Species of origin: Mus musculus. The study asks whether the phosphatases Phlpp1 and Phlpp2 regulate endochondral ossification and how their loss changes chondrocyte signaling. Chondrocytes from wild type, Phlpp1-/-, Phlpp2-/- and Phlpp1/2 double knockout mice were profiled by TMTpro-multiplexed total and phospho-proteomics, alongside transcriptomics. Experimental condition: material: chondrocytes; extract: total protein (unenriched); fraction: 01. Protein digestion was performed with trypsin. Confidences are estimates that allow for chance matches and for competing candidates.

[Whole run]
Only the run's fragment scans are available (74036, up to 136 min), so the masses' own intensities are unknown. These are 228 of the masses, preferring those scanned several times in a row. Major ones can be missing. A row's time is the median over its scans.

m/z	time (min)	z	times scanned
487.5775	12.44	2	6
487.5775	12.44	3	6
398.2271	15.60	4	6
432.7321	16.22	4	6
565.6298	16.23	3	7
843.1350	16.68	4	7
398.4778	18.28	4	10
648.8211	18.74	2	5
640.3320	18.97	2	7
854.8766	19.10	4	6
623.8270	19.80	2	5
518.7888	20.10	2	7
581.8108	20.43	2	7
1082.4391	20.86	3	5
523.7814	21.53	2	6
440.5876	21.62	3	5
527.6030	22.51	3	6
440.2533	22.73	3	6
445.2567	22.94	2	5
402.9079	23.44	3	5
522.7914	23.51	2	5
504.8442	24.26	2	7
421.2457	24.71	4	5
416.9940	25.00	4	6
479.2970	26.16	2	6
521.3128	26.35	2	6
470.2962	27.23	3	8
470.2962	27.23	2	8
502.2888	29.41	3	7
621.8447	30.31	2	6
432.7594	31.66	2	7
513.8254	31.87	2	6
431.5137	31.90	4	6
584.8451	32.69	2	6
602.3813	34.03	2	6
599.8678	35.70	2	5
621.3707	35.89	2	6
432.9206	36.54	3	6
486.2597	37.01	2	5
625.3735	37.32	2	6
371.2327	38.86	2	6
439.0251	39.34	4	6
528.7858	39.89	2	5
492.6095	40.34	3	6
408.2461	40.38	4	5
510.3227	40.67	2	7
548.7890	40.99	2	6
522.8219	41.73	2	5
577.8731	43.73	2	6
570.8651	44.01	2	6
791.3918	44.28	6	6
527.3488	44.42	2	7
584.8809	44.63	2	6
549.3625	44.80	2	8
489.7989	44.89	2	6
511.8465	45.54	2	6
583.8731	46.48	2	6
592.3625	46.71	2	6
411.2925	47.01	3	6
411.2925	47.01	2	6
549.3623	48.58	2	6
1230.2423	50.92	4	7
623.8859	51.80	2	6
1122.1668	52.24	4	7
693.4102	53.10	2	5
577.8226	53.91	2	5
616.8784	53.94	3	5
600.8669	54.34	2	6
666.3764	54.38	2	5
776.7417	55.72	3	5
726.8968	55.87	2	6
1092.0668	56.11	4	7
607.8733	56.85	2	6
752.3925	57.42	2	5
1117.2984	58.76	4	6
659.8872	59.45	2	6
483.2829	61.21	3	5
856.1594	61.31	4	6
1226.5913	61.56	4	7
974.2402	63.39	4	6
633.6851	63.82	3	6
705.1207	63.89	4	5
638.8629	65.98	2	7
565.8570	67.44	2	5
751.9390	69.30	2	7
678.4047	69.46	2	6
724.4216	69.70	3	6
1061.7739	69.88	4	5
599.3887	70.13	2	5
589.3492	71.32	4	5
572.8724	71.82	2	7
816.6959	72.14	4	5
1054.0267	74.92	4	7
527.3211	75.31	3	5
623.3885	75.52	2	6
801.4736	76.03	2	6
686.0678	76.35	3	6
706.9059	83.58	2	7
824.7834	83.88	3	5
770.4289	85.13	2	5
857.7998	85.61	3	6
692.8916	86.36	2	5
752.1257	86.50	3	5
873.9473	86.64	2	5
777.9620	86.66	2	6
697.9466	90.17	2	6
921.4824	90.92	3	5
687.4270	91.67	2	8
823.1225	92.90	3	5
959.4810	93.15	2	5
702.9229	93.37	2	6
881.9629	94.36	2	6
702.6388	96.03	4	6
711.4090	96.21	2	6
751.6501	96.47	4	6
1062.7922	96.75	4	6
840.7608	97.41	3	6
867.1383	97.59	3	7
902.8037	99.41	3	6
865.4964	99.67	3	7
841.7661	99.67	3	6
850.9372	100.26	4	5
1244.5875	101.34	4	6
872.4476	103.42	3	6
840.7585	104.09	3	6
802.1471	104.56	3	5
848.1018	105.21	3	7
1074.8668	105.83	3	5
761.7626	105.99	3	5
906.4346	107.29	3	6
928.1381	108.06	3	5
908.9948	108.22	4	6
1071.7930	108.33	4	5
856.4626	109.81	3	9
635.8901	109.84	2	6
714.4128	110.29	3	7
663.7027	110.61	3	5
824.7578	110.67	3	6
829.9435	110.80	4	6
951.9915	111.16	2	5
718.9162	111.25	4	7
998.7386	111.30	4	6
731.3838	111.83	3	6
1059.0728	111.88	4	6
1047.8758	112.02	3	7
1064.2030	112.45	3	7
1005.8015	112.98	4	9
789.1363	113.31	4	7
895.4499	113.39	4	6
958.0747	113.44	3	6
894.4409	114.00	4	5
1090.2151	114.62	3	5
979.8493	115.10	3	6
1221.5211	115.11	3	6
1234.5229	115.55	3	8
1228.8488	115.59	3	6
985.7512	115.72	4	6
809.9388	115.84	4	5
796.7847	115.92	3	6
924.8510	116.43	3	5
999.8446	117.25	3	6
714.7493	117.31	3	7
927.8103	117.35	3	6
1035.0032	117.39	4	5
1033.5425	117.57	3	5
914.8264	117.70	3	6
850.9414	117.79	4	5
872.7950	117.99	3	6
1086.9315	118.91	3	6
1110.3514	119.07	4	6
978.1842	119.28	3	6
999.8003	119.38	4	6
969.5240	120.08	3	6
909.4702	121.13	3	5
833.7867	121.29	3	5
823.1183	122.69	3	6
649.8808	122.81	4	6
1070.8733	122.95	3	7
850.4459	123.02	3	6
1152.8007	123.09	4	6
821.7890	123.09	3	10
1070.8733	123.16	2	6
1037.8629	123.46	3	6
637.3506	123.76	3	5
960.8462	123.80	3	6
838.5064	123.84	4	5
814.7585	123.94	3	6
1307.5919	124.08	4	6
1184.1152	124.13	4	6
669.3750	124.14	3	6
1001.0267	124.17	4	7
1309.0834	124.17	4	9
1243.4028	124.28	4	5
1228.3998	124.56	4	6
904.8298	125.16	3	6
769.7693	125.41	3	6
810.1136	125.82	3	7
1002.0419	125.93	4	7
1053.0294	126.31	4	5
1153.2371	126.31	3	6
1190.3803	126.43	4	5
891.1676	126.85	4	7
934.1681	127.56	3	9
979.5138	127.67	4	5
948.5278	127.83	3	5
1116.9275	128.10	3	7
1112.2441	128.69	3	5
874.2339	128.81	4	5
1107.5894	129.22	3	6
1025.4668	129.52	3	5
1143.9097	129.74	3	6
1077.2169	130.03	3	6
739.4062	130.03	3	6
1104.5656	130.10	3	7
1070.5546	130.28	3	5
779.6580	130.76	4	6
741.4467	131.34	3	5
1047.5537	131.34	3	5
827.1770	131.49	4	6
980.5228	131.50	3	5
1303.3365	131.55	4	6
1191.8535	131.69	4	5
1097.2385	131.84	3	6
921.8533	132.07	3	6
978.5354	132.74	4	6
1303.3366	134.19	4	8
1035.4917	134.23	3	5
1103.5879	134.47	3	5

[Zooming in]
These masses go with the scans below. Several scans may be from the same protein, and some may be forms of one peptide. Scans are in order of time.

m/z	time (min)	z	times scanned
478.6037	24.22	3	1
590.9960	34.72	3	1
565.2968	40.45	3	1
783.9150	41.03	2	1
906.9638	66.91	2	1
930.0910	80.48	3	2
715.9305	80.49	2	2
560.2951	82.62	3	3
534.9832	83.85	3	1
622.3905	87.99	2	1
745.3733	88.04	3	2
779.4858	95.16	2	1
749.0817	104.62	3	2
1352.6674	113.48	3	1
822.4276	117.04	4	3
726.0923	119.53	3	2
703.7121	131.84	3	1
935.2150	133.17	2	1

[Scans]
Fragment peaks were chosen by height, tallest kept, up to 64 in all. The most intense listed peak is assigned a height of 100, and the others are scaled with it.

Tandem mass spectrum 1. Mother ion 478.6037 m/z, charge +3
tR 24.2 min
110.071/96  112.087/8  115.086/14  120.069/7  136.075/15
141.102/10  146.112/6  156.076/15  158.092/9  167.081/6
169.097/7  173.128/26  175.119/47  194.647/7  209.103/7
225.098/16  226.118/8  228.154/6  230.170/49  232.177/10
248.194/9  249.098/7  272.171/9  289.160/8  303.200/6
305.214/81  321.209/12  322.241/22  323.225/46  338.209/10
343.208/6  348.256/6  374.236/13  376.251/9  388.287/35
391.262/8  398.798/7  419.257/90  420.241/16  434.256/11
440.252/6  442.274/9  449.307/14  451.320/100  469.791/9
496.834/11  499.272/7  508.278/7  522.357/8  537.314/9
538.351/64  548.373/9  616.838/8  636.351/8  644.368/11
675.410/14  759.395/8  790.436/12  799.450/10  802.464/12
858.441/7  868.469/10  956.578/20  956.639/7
Annotation:
y1	451.32
y2	538.35
y3	675.41
y3^2	338.21
y4	790.44
y6^2	508.28
b1	419.26
b3	644.37
b4	759.40
y6-18^2	499.27
a1	391.26
imm(H)	110.07
whole tag	305.21
Candidate: [+304.2071]-NPQN[+0.9840]HSK[+304.2071] - near certain
Protein: U3 small nucleolar RNA-associated protein 14 homolog A (Utp14a, Q640M1)

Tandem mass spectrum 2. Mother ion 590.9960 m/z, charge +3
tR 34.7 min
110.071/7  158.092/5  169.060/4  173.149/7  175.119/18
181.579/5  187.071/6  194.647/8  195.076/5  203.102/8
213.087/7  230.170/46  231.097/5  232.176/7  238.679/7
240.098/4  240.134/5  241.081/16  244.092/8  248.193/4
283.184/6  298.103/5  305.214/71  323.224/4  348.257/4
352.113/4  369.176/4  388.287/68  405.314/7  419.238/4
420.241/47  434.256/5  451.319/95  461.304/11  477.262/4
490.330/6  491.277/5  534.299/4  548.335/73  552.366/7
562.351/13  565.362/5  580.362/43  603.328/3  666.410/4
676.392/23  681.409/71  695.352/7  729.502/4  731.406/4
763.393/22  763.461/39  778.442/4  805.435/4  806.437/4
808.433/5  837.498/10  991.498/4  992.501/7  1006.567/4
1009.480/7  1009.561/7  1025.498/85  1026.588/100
Annotation:
y1	451.32
y2	580.36
y3	681.41
y5	837.50
b2	548.34
b3	676.39
b4	805.44
b6	991.50
y2-18	562.35
a1	405.31
whole tag	305.21
b4 13C	806.44
Candidate: K[+304.2071]DQEEGVTEK[+304.2071] - near certain
Protein: Metal cation symporter ZIP14 (Slc39a14, Q75N73)

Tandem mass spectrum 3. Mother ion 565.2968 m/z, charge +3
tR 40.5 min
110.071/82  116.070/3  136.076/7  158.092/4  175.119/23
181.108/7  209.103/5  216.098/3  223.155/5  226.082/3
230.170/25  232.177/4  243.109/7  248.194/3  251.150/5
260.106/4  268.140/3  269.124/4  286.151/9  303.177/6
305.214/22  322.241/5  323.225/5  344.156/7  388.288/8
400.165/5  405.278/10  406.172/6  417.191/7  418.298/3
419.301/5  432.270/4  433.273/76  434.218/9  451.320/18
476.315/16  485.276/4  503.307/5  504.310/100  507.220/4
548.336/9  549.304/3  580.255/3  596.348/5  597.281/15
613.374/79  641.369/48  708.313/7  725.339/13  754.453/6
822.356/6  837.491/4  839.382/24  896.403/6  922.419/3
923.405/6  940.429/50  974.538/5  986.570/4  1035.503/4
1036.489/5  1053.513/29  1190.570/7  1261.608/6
Annotation:
y1	175.12
y2	303.18
y3	434.22
y4	597.28
y5	725.34
y6	839.38
y7	940.43
y8	1053.51
y9	1190.57
y10	1261.61
b1	433.27
b2	504.31
b3	641.37
b4	754.45
b6^2	485.28
b7^2	549.30
y1-17	158.09
y2-17	286.15
y3-17	417.19
y4-17	580.26
y5-17	708.31
y6-17	822.36
y7-18	922.42
y7-17	923.41
y8-18	1035.50
y8-17	1036.49
b5-18	837.49
a1	405.28
a2	476.32
a3	613.37
AH-28 internal	181.11
AH internal	209.10
TN internal	216.10
HL-28 internal	223.16
NQ internal	243.11
HL internal	251.15
MQ internal	260.11
TNQ internal	344.16
NQY internal	406.17
TNQY internal	507.22
imm(H)	110.07
imm(Y)	136.08
whole tag	305.21
Candidate: [+304.2071]-QAHLTNQYMQR - near certain
Protein: Polyadenylate-binding protein 1 (Pabpc1, P29341)

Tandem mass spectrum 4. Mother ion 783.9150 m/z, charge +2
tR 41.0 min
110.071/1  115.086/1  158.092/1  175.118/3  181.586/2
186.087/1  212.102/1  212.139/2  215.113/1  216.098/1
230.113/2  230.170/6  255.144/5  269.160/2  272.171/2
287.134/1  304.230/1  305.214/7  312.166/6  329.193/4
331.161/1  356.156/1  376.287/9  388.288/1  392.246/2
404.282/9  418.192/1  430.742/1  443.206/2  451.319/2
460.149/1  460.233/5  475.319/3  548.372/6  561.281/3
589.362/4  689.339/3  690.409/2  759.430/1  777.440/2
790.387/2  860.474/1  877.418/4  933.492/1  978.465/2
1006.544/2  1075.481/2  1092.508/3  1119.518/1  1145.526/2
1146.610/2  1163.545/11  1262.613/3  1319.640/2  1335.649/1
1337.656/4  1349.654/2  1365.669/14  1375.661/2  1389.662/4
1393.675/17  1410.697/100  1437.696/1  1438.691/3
Annotation:
y1	175.12
y2	272.17
y3	329.19
y4	460.23
y5	561.28
y6	689.34
y7	790.39
y8	877.42
y9	978.47
y10	1092.51
y11	1163.55
b1	404.28
b2	475.32
b3	589.36
b4	690.41
b5	777.44
b7	1006.54
y1-17	158.09
y2-17	255.14
y3-17	312.17
y4-17	443.21
y10-17	1075.48
y11-18	1145.53
b5-18	759.43
b6-18	860.47
a1	376.29
ANT internal	287.13
TQT internal	331.16
TSTQ internal	418.19
whole tag	305.21
Candidate: [+304.2071]-VANTSTQTMGPR - near certain
Protein: Polyadenylate-binding protein 1 (Pabpc1, P29341)

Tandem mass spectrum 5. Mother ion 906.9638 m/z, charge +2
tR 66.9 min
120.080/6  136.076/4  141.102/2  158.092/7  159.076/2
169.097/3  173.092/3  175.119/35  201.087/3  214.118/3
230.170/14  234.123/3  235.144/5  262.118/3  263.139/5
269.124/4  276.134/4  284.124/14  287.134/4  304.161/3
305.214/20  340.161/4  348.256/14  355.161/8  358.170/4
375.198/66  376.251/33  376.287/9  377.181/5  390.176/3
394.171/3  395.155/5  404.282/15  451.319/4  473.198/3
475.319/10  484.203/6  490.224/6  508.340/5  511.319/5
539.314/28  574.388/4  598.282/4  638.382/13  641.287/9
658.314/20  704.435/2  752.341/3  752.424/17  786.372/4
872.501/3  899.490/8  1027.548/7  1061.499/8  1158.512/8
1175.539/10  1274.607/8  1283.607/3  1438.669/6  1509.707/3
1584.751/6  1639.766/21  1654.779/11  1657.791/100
Annotation:
y1	175.12
y2	304.16
y3	375.20
y4	490.22
y6	658.31
y7	786.37
y9	1061.50
y10	1175.54
y11	1274.61
b1	376.25
b2	539.31
b3	638.38
b4	752.42
b5	899.49
b6	1027.55
y1-17	158.09
y2-17	287.13
y3-17	358.17
y4-17	473.20
y6-17	641.29
y10-17	1158.51
a1	348.26
a2	511.32
PA-28 internal	141.10
PA internal	169.10
AE-28 internal	173.09
AE internal	201.09
VN internal	214.12
NF-28 internal	234.12
YV-28 internal	235.14
NF internal	262.12
YV internal	263.14
FQ internal	276.13
PAD internal	284.12
PADA internal	355.16
YVN internal	377.18
NFQ internal	390.18
PADAE internal	484.20
imm(F)	120.08
imm(Y)	136.08
whole tag	305.21
Candidate: [+304.2071]-AYVNFQQPADAER - near certain
Protein: Polyadenylate-binding protein 1 (Pabpc1, P29341)

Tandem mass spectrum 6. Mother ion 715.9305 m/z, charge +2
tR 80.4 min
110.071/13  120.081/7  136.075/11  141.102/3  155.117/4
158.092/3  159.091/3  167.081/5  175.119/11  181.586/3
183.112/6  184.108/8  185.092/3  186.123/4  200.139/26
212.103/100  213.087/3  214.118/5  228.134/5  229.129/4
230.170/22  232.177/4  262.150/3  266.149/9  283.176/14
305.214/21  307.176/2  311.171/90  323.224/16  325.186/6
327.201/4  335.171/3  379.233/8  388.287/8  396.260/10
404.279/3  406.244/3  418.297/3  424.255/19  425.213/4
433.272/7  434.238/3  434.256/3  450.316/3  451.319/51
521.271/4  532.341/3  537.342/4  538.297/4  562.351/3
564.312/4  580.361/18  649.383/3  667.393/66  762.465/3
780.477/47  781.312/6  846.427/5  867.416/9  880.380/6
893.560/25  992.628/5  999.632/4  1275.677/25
Annotation:
y1	451.32
y2	580.36
y3	667.39
y4	780.48
y5	893.56
y6	992.63
b2	228.13
b3	325.19
b5	538.30
y2-18	562.35
y3-18	649.38
y4-18	762.47
b3-18	307.18
b5-17	521.27
a2	200.14
PNV internal	311.17
NVI internal	327.20
LPNV internal	424.26
PNVII internal	537.34
whole tag	305.21
Candidate: NLPNVIISEK[+304.2071] - near certain
Protein: U3 small nucleolar RNA-associated protein 14 homolog A (Utp14a, Q640M1) (or a close relative)

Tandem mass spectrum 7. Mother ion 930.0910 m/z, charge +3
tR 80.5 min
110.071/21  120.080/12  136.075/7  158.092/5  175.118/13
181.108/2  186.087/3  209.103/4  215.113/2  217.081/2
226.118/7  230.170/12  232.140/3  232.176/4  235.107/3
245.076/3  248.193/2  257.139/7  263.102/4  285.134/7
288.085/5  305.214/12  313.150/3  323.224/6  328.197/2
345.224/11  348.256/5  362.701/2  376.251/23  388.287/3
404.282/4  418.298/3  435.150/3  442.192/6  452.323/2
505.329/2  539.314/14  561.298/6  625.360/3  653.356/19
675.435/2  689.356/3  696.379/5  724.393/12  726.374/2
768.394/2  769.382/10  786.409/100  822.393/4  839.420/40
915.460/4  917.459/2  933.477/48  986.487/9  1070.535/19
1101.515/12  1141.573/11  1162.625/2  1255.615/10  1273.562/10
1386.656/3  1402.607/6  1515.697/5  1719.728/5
Annotation:
y1	175.12
y2	232.14
y3	345.22
y5	561.30
y6	689.36
y7	786.41
y8	933.48
y9	1070.54
y10	1141.57
y11	1255.62
y12	1386.66
y13	1515.70
b1	376.25
b2	539.31
b3	653.36
b4	724.39
b5	839.42
b6	986.49
b7	1101.52
b9	1273.56
b10	1402.61
y1-17	158.09
y2-17	215.11
y3-17	328.20
y7-18	768.39
y7-17	769.38
y8-18	915.46
b5-17	822.39
a1	348.26
a3	625.36
AH-28 internal	181.11
NA internal	186.09
AH internal	209.10
SE internal	217.08
PQ internal	226.12
DF-28 internal	235.11
DE internal	245.08
HF-28 internal	257.14
DF internal	263.10
HF internal	285.13
DGD internal	288.09
PQS internal	313.15
DFDG internal	435.15
PQSE internal	442.19
imm(H)	110.07
imm(F)	120.08
imm(Y)	136.08
whole tag	305.21
Candidate: [+304.2071]-AYNADFDGDEMNAHFPQSELGR - near certain
Protein: DNA-directed RNA polymerase I subunit RPA1 (Polr1a, O35134)

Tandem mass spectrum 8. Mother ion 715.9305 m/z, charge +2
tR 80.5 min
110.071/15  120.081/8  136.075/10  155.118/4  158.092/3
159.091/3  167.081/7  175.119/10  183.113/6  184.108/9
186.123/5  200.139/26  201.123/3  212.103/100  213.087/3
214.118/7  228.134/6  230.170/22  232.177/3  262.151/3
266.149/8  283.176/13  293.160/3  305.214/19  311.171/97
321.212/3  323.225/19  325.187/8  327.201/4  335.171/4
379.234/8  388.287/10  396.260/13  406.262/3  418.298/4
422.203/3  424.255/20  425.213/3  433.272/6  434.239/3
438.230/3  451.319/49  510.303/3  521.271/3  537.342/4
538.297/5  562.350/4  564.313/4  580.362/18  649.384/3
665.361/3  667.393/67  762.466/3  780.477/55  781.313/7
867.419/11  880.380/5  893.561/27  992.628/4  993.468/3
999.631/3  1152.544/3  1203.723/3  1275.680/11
The same precursor as scan 6 and at about the same time. Shared peaks include scan 6's b3, b5, y1, y2, y3, y4, y5 and y6.
Annotation:
y1	451.32
y2	580.36
y3	667.39
y4	780.48
y5	893.56
y6	992.63
y8	1203.72
b2	228.13
b3	325.19
b5	538.30
y2-18	562.35
y3-18	649.38
y4-18	762.47
b4-17	422.20
b5-17	521.27
a2	200.14
a5	510.30
PNV internal	311.17
NVI internal	327.20
LPNV internal	424.26
PNVII internal	537.34
whole tag	305.21
Candidate: NLPNVIISEK[+304.2071] - near certain
Protein: U3 small nucleolar RNA-associated protein 14 homolog A (Utp14a, Q640M1) (or a close relative)

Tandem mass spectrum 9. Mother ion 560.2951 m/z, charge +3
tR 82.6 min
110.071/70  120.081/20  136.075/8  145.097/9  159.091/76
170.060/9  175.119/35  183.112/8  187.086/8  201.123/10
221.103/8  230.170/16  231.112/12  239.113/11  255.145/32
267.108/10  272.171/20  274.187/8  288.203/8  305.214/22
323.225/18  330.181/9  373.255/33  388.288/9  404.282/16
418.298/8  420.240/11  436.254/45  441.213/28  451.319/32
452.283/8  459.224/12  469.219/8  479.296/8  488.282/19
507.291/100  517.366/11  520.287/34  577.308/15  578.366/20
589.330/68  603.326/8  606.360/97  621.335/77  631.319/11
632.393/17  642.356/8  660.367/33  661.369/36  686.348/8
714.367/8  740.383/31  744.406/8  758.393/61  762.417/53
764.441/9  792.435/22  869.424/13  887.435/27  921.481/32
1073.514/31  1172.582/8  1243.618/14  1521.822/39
Annotation:
y1	175.12
y2	272.17
y4	520.29
y5	621.34
y6	758.39
y7	887.44
y8	1073.51
y9	1172.58
y10	1243.62
b1	436.25
b2	507.29
b3	606.36
b4	792.44
b5	921.48
y2-17	255.15
y5-18	603.33
y6-18	740.38
y7-18	869.42
a2	479.30
a3	578.37
a4	764.44
HT-18 internal	221.10
HT internal	239.11
EH internal	267.11
imm(H)	110.07
imm(F)	120.08
imm(W)	159.09
whole tag	305.21
Candidate: [+304.2071]-MAVWEHTFTPR - near certain
Protein: Nck-associated protein 1 (Nckap1, P28660)

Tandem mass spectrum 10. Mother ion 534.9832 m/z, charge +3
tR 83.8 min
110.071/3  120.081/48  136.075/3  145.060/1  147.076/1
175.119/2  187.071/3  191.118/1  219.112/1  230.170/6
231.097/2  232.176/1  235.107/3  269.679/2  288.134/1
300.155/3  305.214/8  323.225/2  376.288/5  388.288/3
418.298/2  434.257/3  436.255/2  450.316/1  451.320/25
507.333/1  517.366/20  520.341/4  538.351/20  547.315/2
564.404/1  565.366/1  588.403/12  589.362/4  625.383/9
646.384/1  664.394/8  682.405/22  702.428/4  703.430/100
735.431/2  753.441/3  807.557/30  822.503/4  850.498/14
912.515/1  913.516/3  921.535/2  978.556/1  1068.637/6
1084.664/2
Annotation:
y1	451.32
y2	538.35
y2^2	269.68
y3	625.38
y4	682.41
y5	753.44
b2	517.37
b3	588.40
b4	703.43
b5	850.50
b6	921.54
b7	978.56
y2-18	520.34
y4-18	664.39
y5-18	735.43
a1	376.29
a5	822.50
GS internal	145.06
AD internal	187.07
FA-28 internal	191.12
FA internal	219.11
IAD internal	300.16
imm(F)	120.08
whole tag	305.21
Candidate: [+304.2071]-VIADFAGSSK[+304.2071] - near certain
Protein: Aprataxin (Aptx, Q7TQC5)

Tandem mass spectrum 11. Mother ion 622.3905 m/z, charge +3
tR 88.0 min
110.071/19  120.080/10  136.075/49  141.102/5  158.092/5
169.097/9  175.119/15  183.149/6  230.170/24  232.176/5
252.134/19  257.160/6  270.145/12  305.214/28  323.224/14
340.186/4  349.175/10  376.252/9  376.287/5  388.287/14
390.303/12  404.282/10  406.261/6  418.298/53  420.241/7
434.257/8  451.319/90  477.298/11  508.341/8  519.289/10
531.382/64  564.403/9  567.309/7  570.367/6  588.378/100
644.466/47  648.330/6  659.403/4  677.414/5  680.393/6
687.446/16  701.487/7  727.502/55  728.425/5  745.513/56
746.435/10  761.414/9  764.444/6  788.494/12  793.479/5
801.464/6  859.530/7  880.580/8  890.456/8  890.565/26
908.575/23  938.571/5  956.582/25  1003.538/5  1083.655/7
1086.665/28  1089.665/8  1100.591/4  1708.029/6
Annotation:
y1	451.32
y2	588.38
y3	687.45
y4	788.49
y5	859.53
y6	956.58
b1	418.30
b2	531.38
b3	644.47
b4	745.51
b5	908.58
y2-18	570.37
y6-18	938.57
b4-18	727.50
b5-18	890.57
a1	390.30
a5	880.58
PA-28 internal	141.10
PA internal	169.10
PAT-18 internal	252.13
PAT internal	270.15
imm(H)	110.07
imm(Y)	136.08
whole tag	305.21
Candidate: [+304.2071]-LIITYPATVHK[+304.2071] as its M+1 isotope - near certain
Protein: DNA-directed RNA polymerase I subunit RPA1 (Polr1a, O35134)

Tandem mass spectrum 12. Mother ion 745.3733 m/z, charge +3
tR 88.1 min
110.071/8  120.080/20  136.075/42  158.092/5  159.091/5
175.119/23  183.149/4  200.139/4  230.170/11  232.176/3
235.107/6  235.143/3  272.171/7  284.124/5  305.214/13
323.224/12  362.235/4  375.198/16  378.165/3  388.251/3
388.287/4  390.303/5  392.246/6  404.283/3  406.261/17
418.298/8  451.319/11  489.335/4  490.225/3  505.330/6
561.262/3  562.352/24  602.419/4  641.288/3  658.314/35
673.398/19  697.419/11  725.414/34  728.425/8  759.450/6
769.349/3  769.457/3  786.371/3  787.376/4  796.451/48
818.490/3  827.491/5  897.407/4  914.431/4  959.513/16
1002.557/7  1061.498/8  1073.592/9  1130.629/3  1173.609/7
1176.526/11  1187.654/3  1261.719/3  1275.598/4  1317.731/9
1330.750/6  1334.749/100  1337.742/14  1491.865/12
Against scan 5, the neutral mass is about 421.19 Da heavier. Shared peaks include scan 5's y1, y3, y4, y6, y7 and y9. Moved by the same mass: scan 5's b4 to 1173.61 (b8 here).
Annotation:
y1	175.12
y3	375.20
y4	490.23
y5	561.26
y6	658.31
y7	786.37
y8	914.43
y9	1061.50
y10	1176.53
y11	1275.60
b1	392.25
b2	505.33
b3	562.35
b4	725.41
b5	796.45
b6	959.51
b8	1173.61
y1-17	158.09
y6-17	641.29
y7-17	769.35
y8-17	897.41
a4	697.42
YA internal	235.11
PAD internal	284.12
YVN[+0.9840] internal	378.17
imm(F)	120.08
imm(Y)	136.08
whole tag	305.21
Candidate: [+304.2071]-SLGYAYVN[+0.9840]FQQPADAER - near certain
Protein: Polyadenylate-binding protein 1 (Pabpc1, P29341)

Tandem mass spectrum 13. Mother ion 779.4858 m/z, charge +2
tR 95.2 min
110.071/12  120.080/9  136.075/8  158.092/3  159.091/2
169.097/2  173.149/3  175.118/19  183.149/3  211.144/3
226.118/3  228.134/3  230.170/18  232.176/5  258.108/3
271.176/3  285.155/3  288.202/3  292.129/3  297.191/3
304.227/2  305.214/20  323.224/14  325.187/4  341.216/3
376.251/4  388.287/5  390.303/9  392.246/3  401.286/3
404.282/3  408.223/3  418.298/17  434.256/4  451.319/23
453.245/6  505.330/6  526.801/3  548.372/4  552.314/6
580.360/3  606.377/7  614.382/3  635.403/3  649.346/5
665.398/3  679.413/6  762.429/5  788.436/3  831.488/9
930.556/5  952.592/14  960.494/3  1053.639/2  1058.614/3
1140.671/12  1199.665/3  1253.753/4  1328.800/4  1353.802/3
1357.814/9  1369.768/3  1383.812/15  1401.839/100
Annotation:
y1	175.12
y2	288.20
y3	401.29
y9	952.59
y10	1053.64
y11	1140.67
b1	418.30
b2	505.33
b3	606.38
b6	831.49
b7	930.56
b8	1058.61
y1-17	158.09
y2-17	271.18
a1	390.30
PAG internal	226.12
AGV internal	228.13
GVQ internal	285.16
PAGV internal	325.19
QVI internal	341.22
PAGVQ internal	453.25
PAGVQV internal	552.31
whole tag	305.21
Candidate: [+304.2071]-LSTPAGVQVILR - near certain
Protein: Large ribosomal subunit protein bL34m (Mrpl34, Q99N91)

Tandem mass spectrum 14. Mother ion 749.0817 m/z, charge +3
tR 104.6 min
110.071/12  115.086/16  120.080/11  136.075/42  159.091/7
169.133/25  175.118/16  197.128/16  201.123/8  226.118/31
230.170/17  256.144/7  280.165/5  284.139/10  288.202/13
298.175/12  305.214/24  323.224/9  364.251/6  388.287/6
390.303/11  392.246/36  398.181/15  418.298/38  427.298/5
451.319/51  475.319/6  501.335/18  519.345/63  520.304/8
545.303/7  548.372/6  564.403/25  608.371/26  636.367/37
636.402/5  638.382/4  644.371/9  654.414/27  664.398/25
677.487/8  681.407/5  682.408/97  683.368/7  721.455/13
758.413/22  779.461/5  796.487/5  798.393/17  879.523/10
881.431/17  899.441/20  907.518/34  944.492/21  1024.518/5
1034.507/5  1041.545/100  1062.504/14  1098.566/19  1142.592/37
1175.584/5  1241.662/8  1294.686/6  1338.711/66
Annotation:
y1	175.12
y2	288.20
y4	545.30
y5	644.37
y6	758.41
y7	944.49
y8	1041.55
y9	1142.59
y10	1241.66
y11	1338.71
b1	418.30
b2	519.35
b3	682.41
b4	779.46
b5	907.52
y8-17	1024.52
b2-18	501.34
b3-18	664.40
a1	390.30
a3	654.41
a5	879.52
PV-28 internal	169.13
PV internal	197.13
VT internal	201.12
PQ internal	226.12
PW-28 internal	256.14
PVT-18 internal	280.17
PW internal	284.14
PVT internal	298.18
PWN internal	398.18
imm(Y)	136.08
imm(W)	159.09
whole tag	305.21
Candidate: [+304.2071]-LTYPQPVTPWNVQELR - near certain
Protein: DNA-directed RNA polymerase I subunit RPA1 (Polr1a, O35134)

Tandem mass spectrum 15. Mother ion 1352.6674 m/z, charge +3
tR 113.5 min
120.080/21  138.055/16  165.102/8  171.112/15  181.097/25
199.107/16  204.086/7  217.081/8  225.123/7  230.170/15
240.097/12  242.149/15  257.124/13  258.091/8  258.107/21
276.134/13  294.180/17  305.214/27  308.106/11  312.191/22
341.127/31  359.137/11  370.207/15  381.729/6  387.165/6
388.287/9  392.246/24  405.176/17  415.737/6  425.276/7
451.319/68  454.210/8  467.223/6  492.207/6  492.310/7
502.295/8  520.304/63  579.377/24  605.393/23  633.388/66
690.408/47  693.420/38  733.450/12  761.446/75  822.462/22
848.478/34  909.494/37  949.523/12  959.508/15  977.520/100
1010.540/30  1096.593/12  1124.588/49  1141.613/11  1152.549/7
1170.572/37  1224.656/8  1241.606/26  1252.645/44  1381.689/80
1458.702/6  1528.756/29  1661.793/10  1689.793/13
Annotation:
y1	451.32
y2	579.38
y3	693.42
y4	822.46
y5	909.49
y6	1010.54
y7	1170.57
y8	1241.61
b1	392.25
b2	520.30
b3	633.39
b4	690.41
b5	761.45
b6	848.48
b7	977.52
b8	1124.59
b9	1252.65
b10	1381.69
b11	1528.76
b2-18	502.30
b7-18	959.51
a2	492.31
a3	605.39
a5	733.45
a7	949.52
a8	1096.59
a9	1224.66
IG internal	171.11
PT-18 internal	181.10
PT internal	199.11
SE internal	217.08
QE-18 internal	240.10
QI internal	242.15
QQ internal	257.12
C[+57.0215]P internal	258.09
QE internal	258.11
FQ internal	276.13
PTI-18 internal	294.18
FC[+57.0215] internal	308.11
PTI internal	312.19
C[+57.0215]PT-18 internal	341.13
C[+57.0215]PT internal	359.14
LQQ internal	370.21
EFQ-18 internal	387.17
EFQ internal	405.18
PTIL internal	425.28
SEFQ internal	492.21
imm(F)	120.08
whole tag	305.21
Candidate: [+304.2071]-SQIGASEFQEFC[+57.0215]PTILQQLDSQAC[+57.0215]TSENQK[+304.2071] as its M+3 isotope - very likely
Protein: Metal cation symporter ZIP14 (Slc39a14, Q75N73)

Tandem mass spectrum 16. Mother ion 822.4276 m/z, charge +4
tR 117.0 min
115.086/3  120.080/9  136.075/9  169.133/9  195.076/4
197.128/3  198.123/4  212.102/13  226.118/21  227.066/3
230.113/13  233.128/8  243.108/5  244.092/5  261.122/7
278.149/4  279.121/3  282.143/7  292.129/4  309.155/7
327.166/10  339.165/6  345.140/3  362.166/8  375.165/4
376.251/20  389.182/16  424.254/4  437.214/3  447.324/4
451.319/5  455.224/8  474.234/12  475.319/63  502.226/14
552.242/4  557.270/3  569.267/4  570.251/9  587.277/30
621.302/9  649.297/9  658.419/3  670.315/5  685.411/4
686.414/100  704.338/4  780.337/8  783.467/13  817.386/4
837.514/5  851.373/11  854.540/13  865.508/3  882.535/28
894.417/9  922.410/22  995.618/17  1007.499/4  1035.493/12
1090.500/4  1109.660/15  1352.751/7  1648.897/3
Annotation:
y2	261.12
y3	362.17
y5	587.28
b1	376.25
b2	475.32
b4	686.41
b5	783.47
b6	882.54
b7	995.62
b8	1109.66
y2-18	243.11
y2-17	244.09
y3-17	345.14
y5-18	569.27
y5-17	570.25
b6-17	865.51
b10-17	1352.75
b13-17	1648.90
a2	447.32
a4	658.42
a6	854.54
VP-28 internal	169.13
VP internal	197.13
QP-28 internal	198.12
PN internal	212.10
QP internal	226.12
QT internal	230.11
PPS internal	282.14
YQ internal	292.13
PNP internal	309.16
PQT internal	327.17
PPSG internal	339.17
NPY internal	375.17
PYQ internal	389.18
NPVI internal	424.25
PQTQ internal	455.22
PPSGY internal	502.23
PSGYF internal	552.24
PYQPA internal	557.27
PPSGYF internal	649.30
imm(F)	120.08
imm(Y)	136.08
Candidate: [+304.2071]-AVPNPVINPYQPAPPSGYFMAAIPQTQN - very likely
Protein: Polyadenylate-binding protein 1 (Pabpc1, P29341)

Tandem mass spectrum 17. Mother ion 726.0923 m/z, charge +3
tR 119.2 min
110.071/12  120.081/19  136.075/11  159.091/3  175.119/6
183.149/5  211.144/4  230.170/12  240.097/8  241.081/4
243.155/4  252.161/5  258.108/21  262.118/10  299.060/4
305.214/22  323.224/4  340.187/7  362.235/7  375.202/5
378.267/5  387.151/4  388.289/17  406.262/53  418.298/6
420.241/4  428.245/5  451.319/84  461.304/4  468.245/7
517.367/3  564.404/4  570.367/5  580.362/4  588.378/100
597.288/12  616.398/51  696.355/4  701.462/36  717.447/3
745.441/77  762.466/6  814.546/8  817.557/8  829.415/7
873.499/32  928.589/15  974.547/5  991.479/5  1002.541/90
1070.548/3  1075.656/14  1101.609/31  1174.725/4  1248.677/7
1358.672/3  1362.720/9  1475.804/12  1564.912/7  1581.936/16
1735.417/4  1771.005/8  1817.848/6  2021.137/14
Annotation:
y1	451.32
y2	588.38
y3	701.46
y4	814.55
y5	928.59
y6	1075.66
y7	1174.73
y12	1771.01
b1	406.26
b3	616.40
b4	745.44
b5	873.50
b6	1002.54
b7	1101.61
b8	1248.68
b9	1362.72
b10	1475.80
y2-18	570.37
a1	378.27
a4	717.45
a6	974.55
PL-28 internal	183.15
PL internal	211.14
EQ-18 internal	240.10
EQ internal	258.11
FN internal	262.12
PLE internal	340.19
FNL internal	375.20
EQE internal	387.15
PLEQ internal	468.25
PLEQE internal	597.29
PLEQEV internal	696.36
imm(H)	110.07
imm(F)	120.08
whole tag	305.21
Candidate: [+304.2071]-TPLEQEVFNLLHK[+304.2071] - near certain
Protein: U3 small nucleolar RNA-associated protein 14 homolog A (Utp14a, Q640M1) (or a close relative)

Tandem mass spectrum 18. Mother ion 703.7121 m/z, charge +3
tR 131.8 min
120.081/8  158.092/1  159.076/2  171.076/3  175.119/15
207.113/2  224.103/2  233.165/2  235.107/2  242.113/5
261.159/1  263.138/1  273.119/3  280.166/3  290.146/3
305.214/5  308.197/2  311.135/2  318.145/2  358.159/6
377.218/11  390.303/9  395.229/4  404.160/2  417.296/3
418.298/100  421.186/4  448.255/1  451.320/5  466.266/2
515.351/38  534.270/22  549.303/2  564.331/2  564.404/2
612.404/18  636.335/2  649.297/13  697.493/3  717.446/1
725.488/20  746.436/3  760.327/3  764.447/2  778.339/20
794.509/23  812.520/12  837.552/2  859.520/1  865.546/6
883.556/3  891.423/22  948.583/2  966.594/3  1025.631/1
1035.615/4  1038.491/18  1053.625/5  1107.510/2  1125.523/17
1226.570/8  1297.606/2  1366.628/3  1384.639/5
Annotation:
y1	175.12
y2	290.15
y3	421.19
y4	534.27
y5	649.30
y6	778.34
y7	891.42
y8	1038.49
y9	1125.52
y10	1226.57
y11	1297.61
y12	1384.64
b1	418.30
b2	515.35
b3	612.40
b4	725.49
b5	812.52
b6	883.56
y1-17	158.09
y2-17	273.12
y3-17	404.16
y6-18	760.33
y9-18	1107.51
y12-18	1366.63
b5-18	794.51
b6-18	865.55
b7-18	966.59
b8-18	1053.63
a1	390.30
a4	697.49
SA internal	159.08
SF-28 internal	207.11
FL-28 internal	233.17
SF internal	235.11
FL internal	261.16
PPL internal	308.20
LED internal	358.16
PPLS internal	395.23
PPLSA internal	466.27
imm(F)	120.08
whole tag	305.21
Candidate: [+304.2071]-LPPLSATSFLEDLMDR - near certain
Protein: Metal cation symporter ZIP14 (Slc39a14, Q75N73)

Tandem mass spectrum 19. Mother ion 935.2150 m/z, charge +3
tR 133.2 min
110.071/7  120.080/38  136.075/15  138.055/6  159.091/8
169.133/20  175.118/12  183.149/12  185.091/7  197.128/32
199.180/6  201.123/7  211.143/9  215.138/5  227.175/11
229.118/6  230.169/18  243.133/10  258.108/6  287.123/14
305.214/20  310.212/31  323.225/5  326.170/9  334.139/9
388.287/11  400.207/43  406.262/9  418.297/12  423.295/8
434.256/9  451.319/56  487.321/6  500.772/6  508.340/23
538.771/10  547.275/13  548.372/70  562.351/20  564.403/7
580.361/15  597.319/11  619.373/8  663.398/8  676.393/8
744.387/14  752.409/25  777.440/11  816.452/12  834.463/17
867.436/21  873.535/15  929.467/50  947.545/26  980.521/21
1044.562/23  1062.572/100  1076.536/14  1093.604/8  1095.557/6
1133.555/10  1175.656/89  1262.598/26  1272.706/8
Annotation:
y1	451.32
y2	580.36
y4	752.41
y5	867.44
y6	980.52
y7	1093.60
b1	406.26
b3	562.35
b4	619.37
b5	676.39
b6	777.44
b7	834.46
b8	947.55
b9	1062.57
b10	1175.66
b11	1272.71
b7-18	816.45
b9-18	1044.56
PV-28 internal	169.13
IP-28 internal	183.15
PV internal	197.13
LL-28 internal	199.18
ID-28 internal	201.12
IP internal	211.14
LL internal	227.18
ID internal	229.12
IPV internal	310.21
DIP internal	326.17
IPVL internal	423.30
whole tag	305.21
Candidate: [+304.2071]-TGVGGTGIDIPVLLLLIDGDEK[+304.2071] - near certain
Protein: Transient receptor potential cation channel subfamily M member 4 (Trpm4, Q7TN37)
Probable co-eluting peptide: [+304.2071]-EYFGQFGEIEAIELPIDPK[+304.2071] [z=3] - y2 548.37, b2 597.32, y3 663.40, b3 744.39, y5 873.54, b5 929.47, b6 1076.54, b7 1133.56, b8 1262.60

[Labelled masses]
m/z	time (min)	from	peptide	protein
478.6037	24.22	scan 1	[+304.2071]-NPQN[+0.9840]HSK[+304.2071]	Utp14a
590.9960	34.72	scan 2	K[+304.2071]DQEEGVTEK[+304.2071]	Slc39a14
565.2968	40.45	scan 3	[+304.2071]-QAHLTNQYMQR	Pabpc1
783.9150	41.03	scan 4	[+304.2071]-VANTSTQTMGPR	Pabpc1
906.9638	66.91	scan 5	[+304.2071]-AYVNFQQPADAER	Pabpc1
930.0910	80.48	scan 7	[+304.2071]-AYNADFDGDEMNAHFPQSELGR	Polr1a
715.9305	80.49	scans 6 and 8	NLPNVIISEK[+304.2071]	Utp14a (or a close relative)
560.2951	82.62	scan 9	[+304.2071]-MAVWEHTFTPR	Nckap1
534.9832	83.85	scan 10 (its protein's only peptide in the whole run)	[+304.2071]-VIADFAGSSK[+304.2071]	Aptx (rests on one peptide)
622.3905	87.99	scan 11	[+304.2071]-LIITYPATVHK[+304.2071] as its M+1 isotope	Polr1a
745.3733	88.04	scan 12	[+304.2071]-SLGYAYVN[+0.9840]FQQPADAER	Pabpc1
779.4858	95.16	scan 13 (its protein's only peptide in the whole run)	[+304.2071]-LSTPAGVQVILR	Mrpl34 (rests on one peptide)
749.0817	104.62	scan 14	[+304.2071]-LTYPQPVTPWNVQELR	Polr1a
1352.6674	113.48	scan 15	[+304.2071]-SQIGASEFQEFC[+57.0215]PTILQQLDSQAC[+57.0215]TSENQK[+304.2071] as its M+3 isotope	Slc39a14
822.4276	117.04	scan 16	[+304.2071]-AVPNPVINPYQPAPPSGYFMAAIPQTQN	Pabpc1
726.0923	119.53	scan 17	[+304.2071]-TPLEQEVFNLLHK[+304.2071]	Utp14a (or a close relative)
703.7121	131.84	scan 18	[+304.2071]-LPPLSATSFLEDLMDR	Slc39a14
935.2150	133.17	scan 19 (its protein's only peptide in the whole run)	[+304.2071]-TGVGGTGIDIPVLLLLIDGDEK[+304.2071]	Trpm4 (rests on one peptide)

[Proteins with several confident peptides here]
- Scans 1, 6, 8 and 17: 3 peptides of U3 small nucleolar RNA-associated protein 14 homolog A (Utp14a, Q640M1). These scans cover residues 182-194, 540-546 and 660-669 of its 767 residues. 2 of the peptides could also come from a close relative.
- Scans 2, 15 and 18: 3 peptides of Metal cation symporter ZIP14 (Slc39a14, Q75N73). These scans cover residues 33-48, 105-134 and 264-273 of its 489 residues.
- Scans 3, 4, 5, 12 and 16: 5 peptides of Polyadenylate-binding protein 1 (Pabpc1, P29341). These scans cover residues 51-67, 375-385, 391-418 and 482-493 of its 636 residues.
- Scans 7, 11 and 14: 3 peptides of DNA-directed RNA polymerase I subunit RPA1 (Polr1a, O35134). These scans cover residues 223-233, 473-488 and 591-612 of its 1717 residues.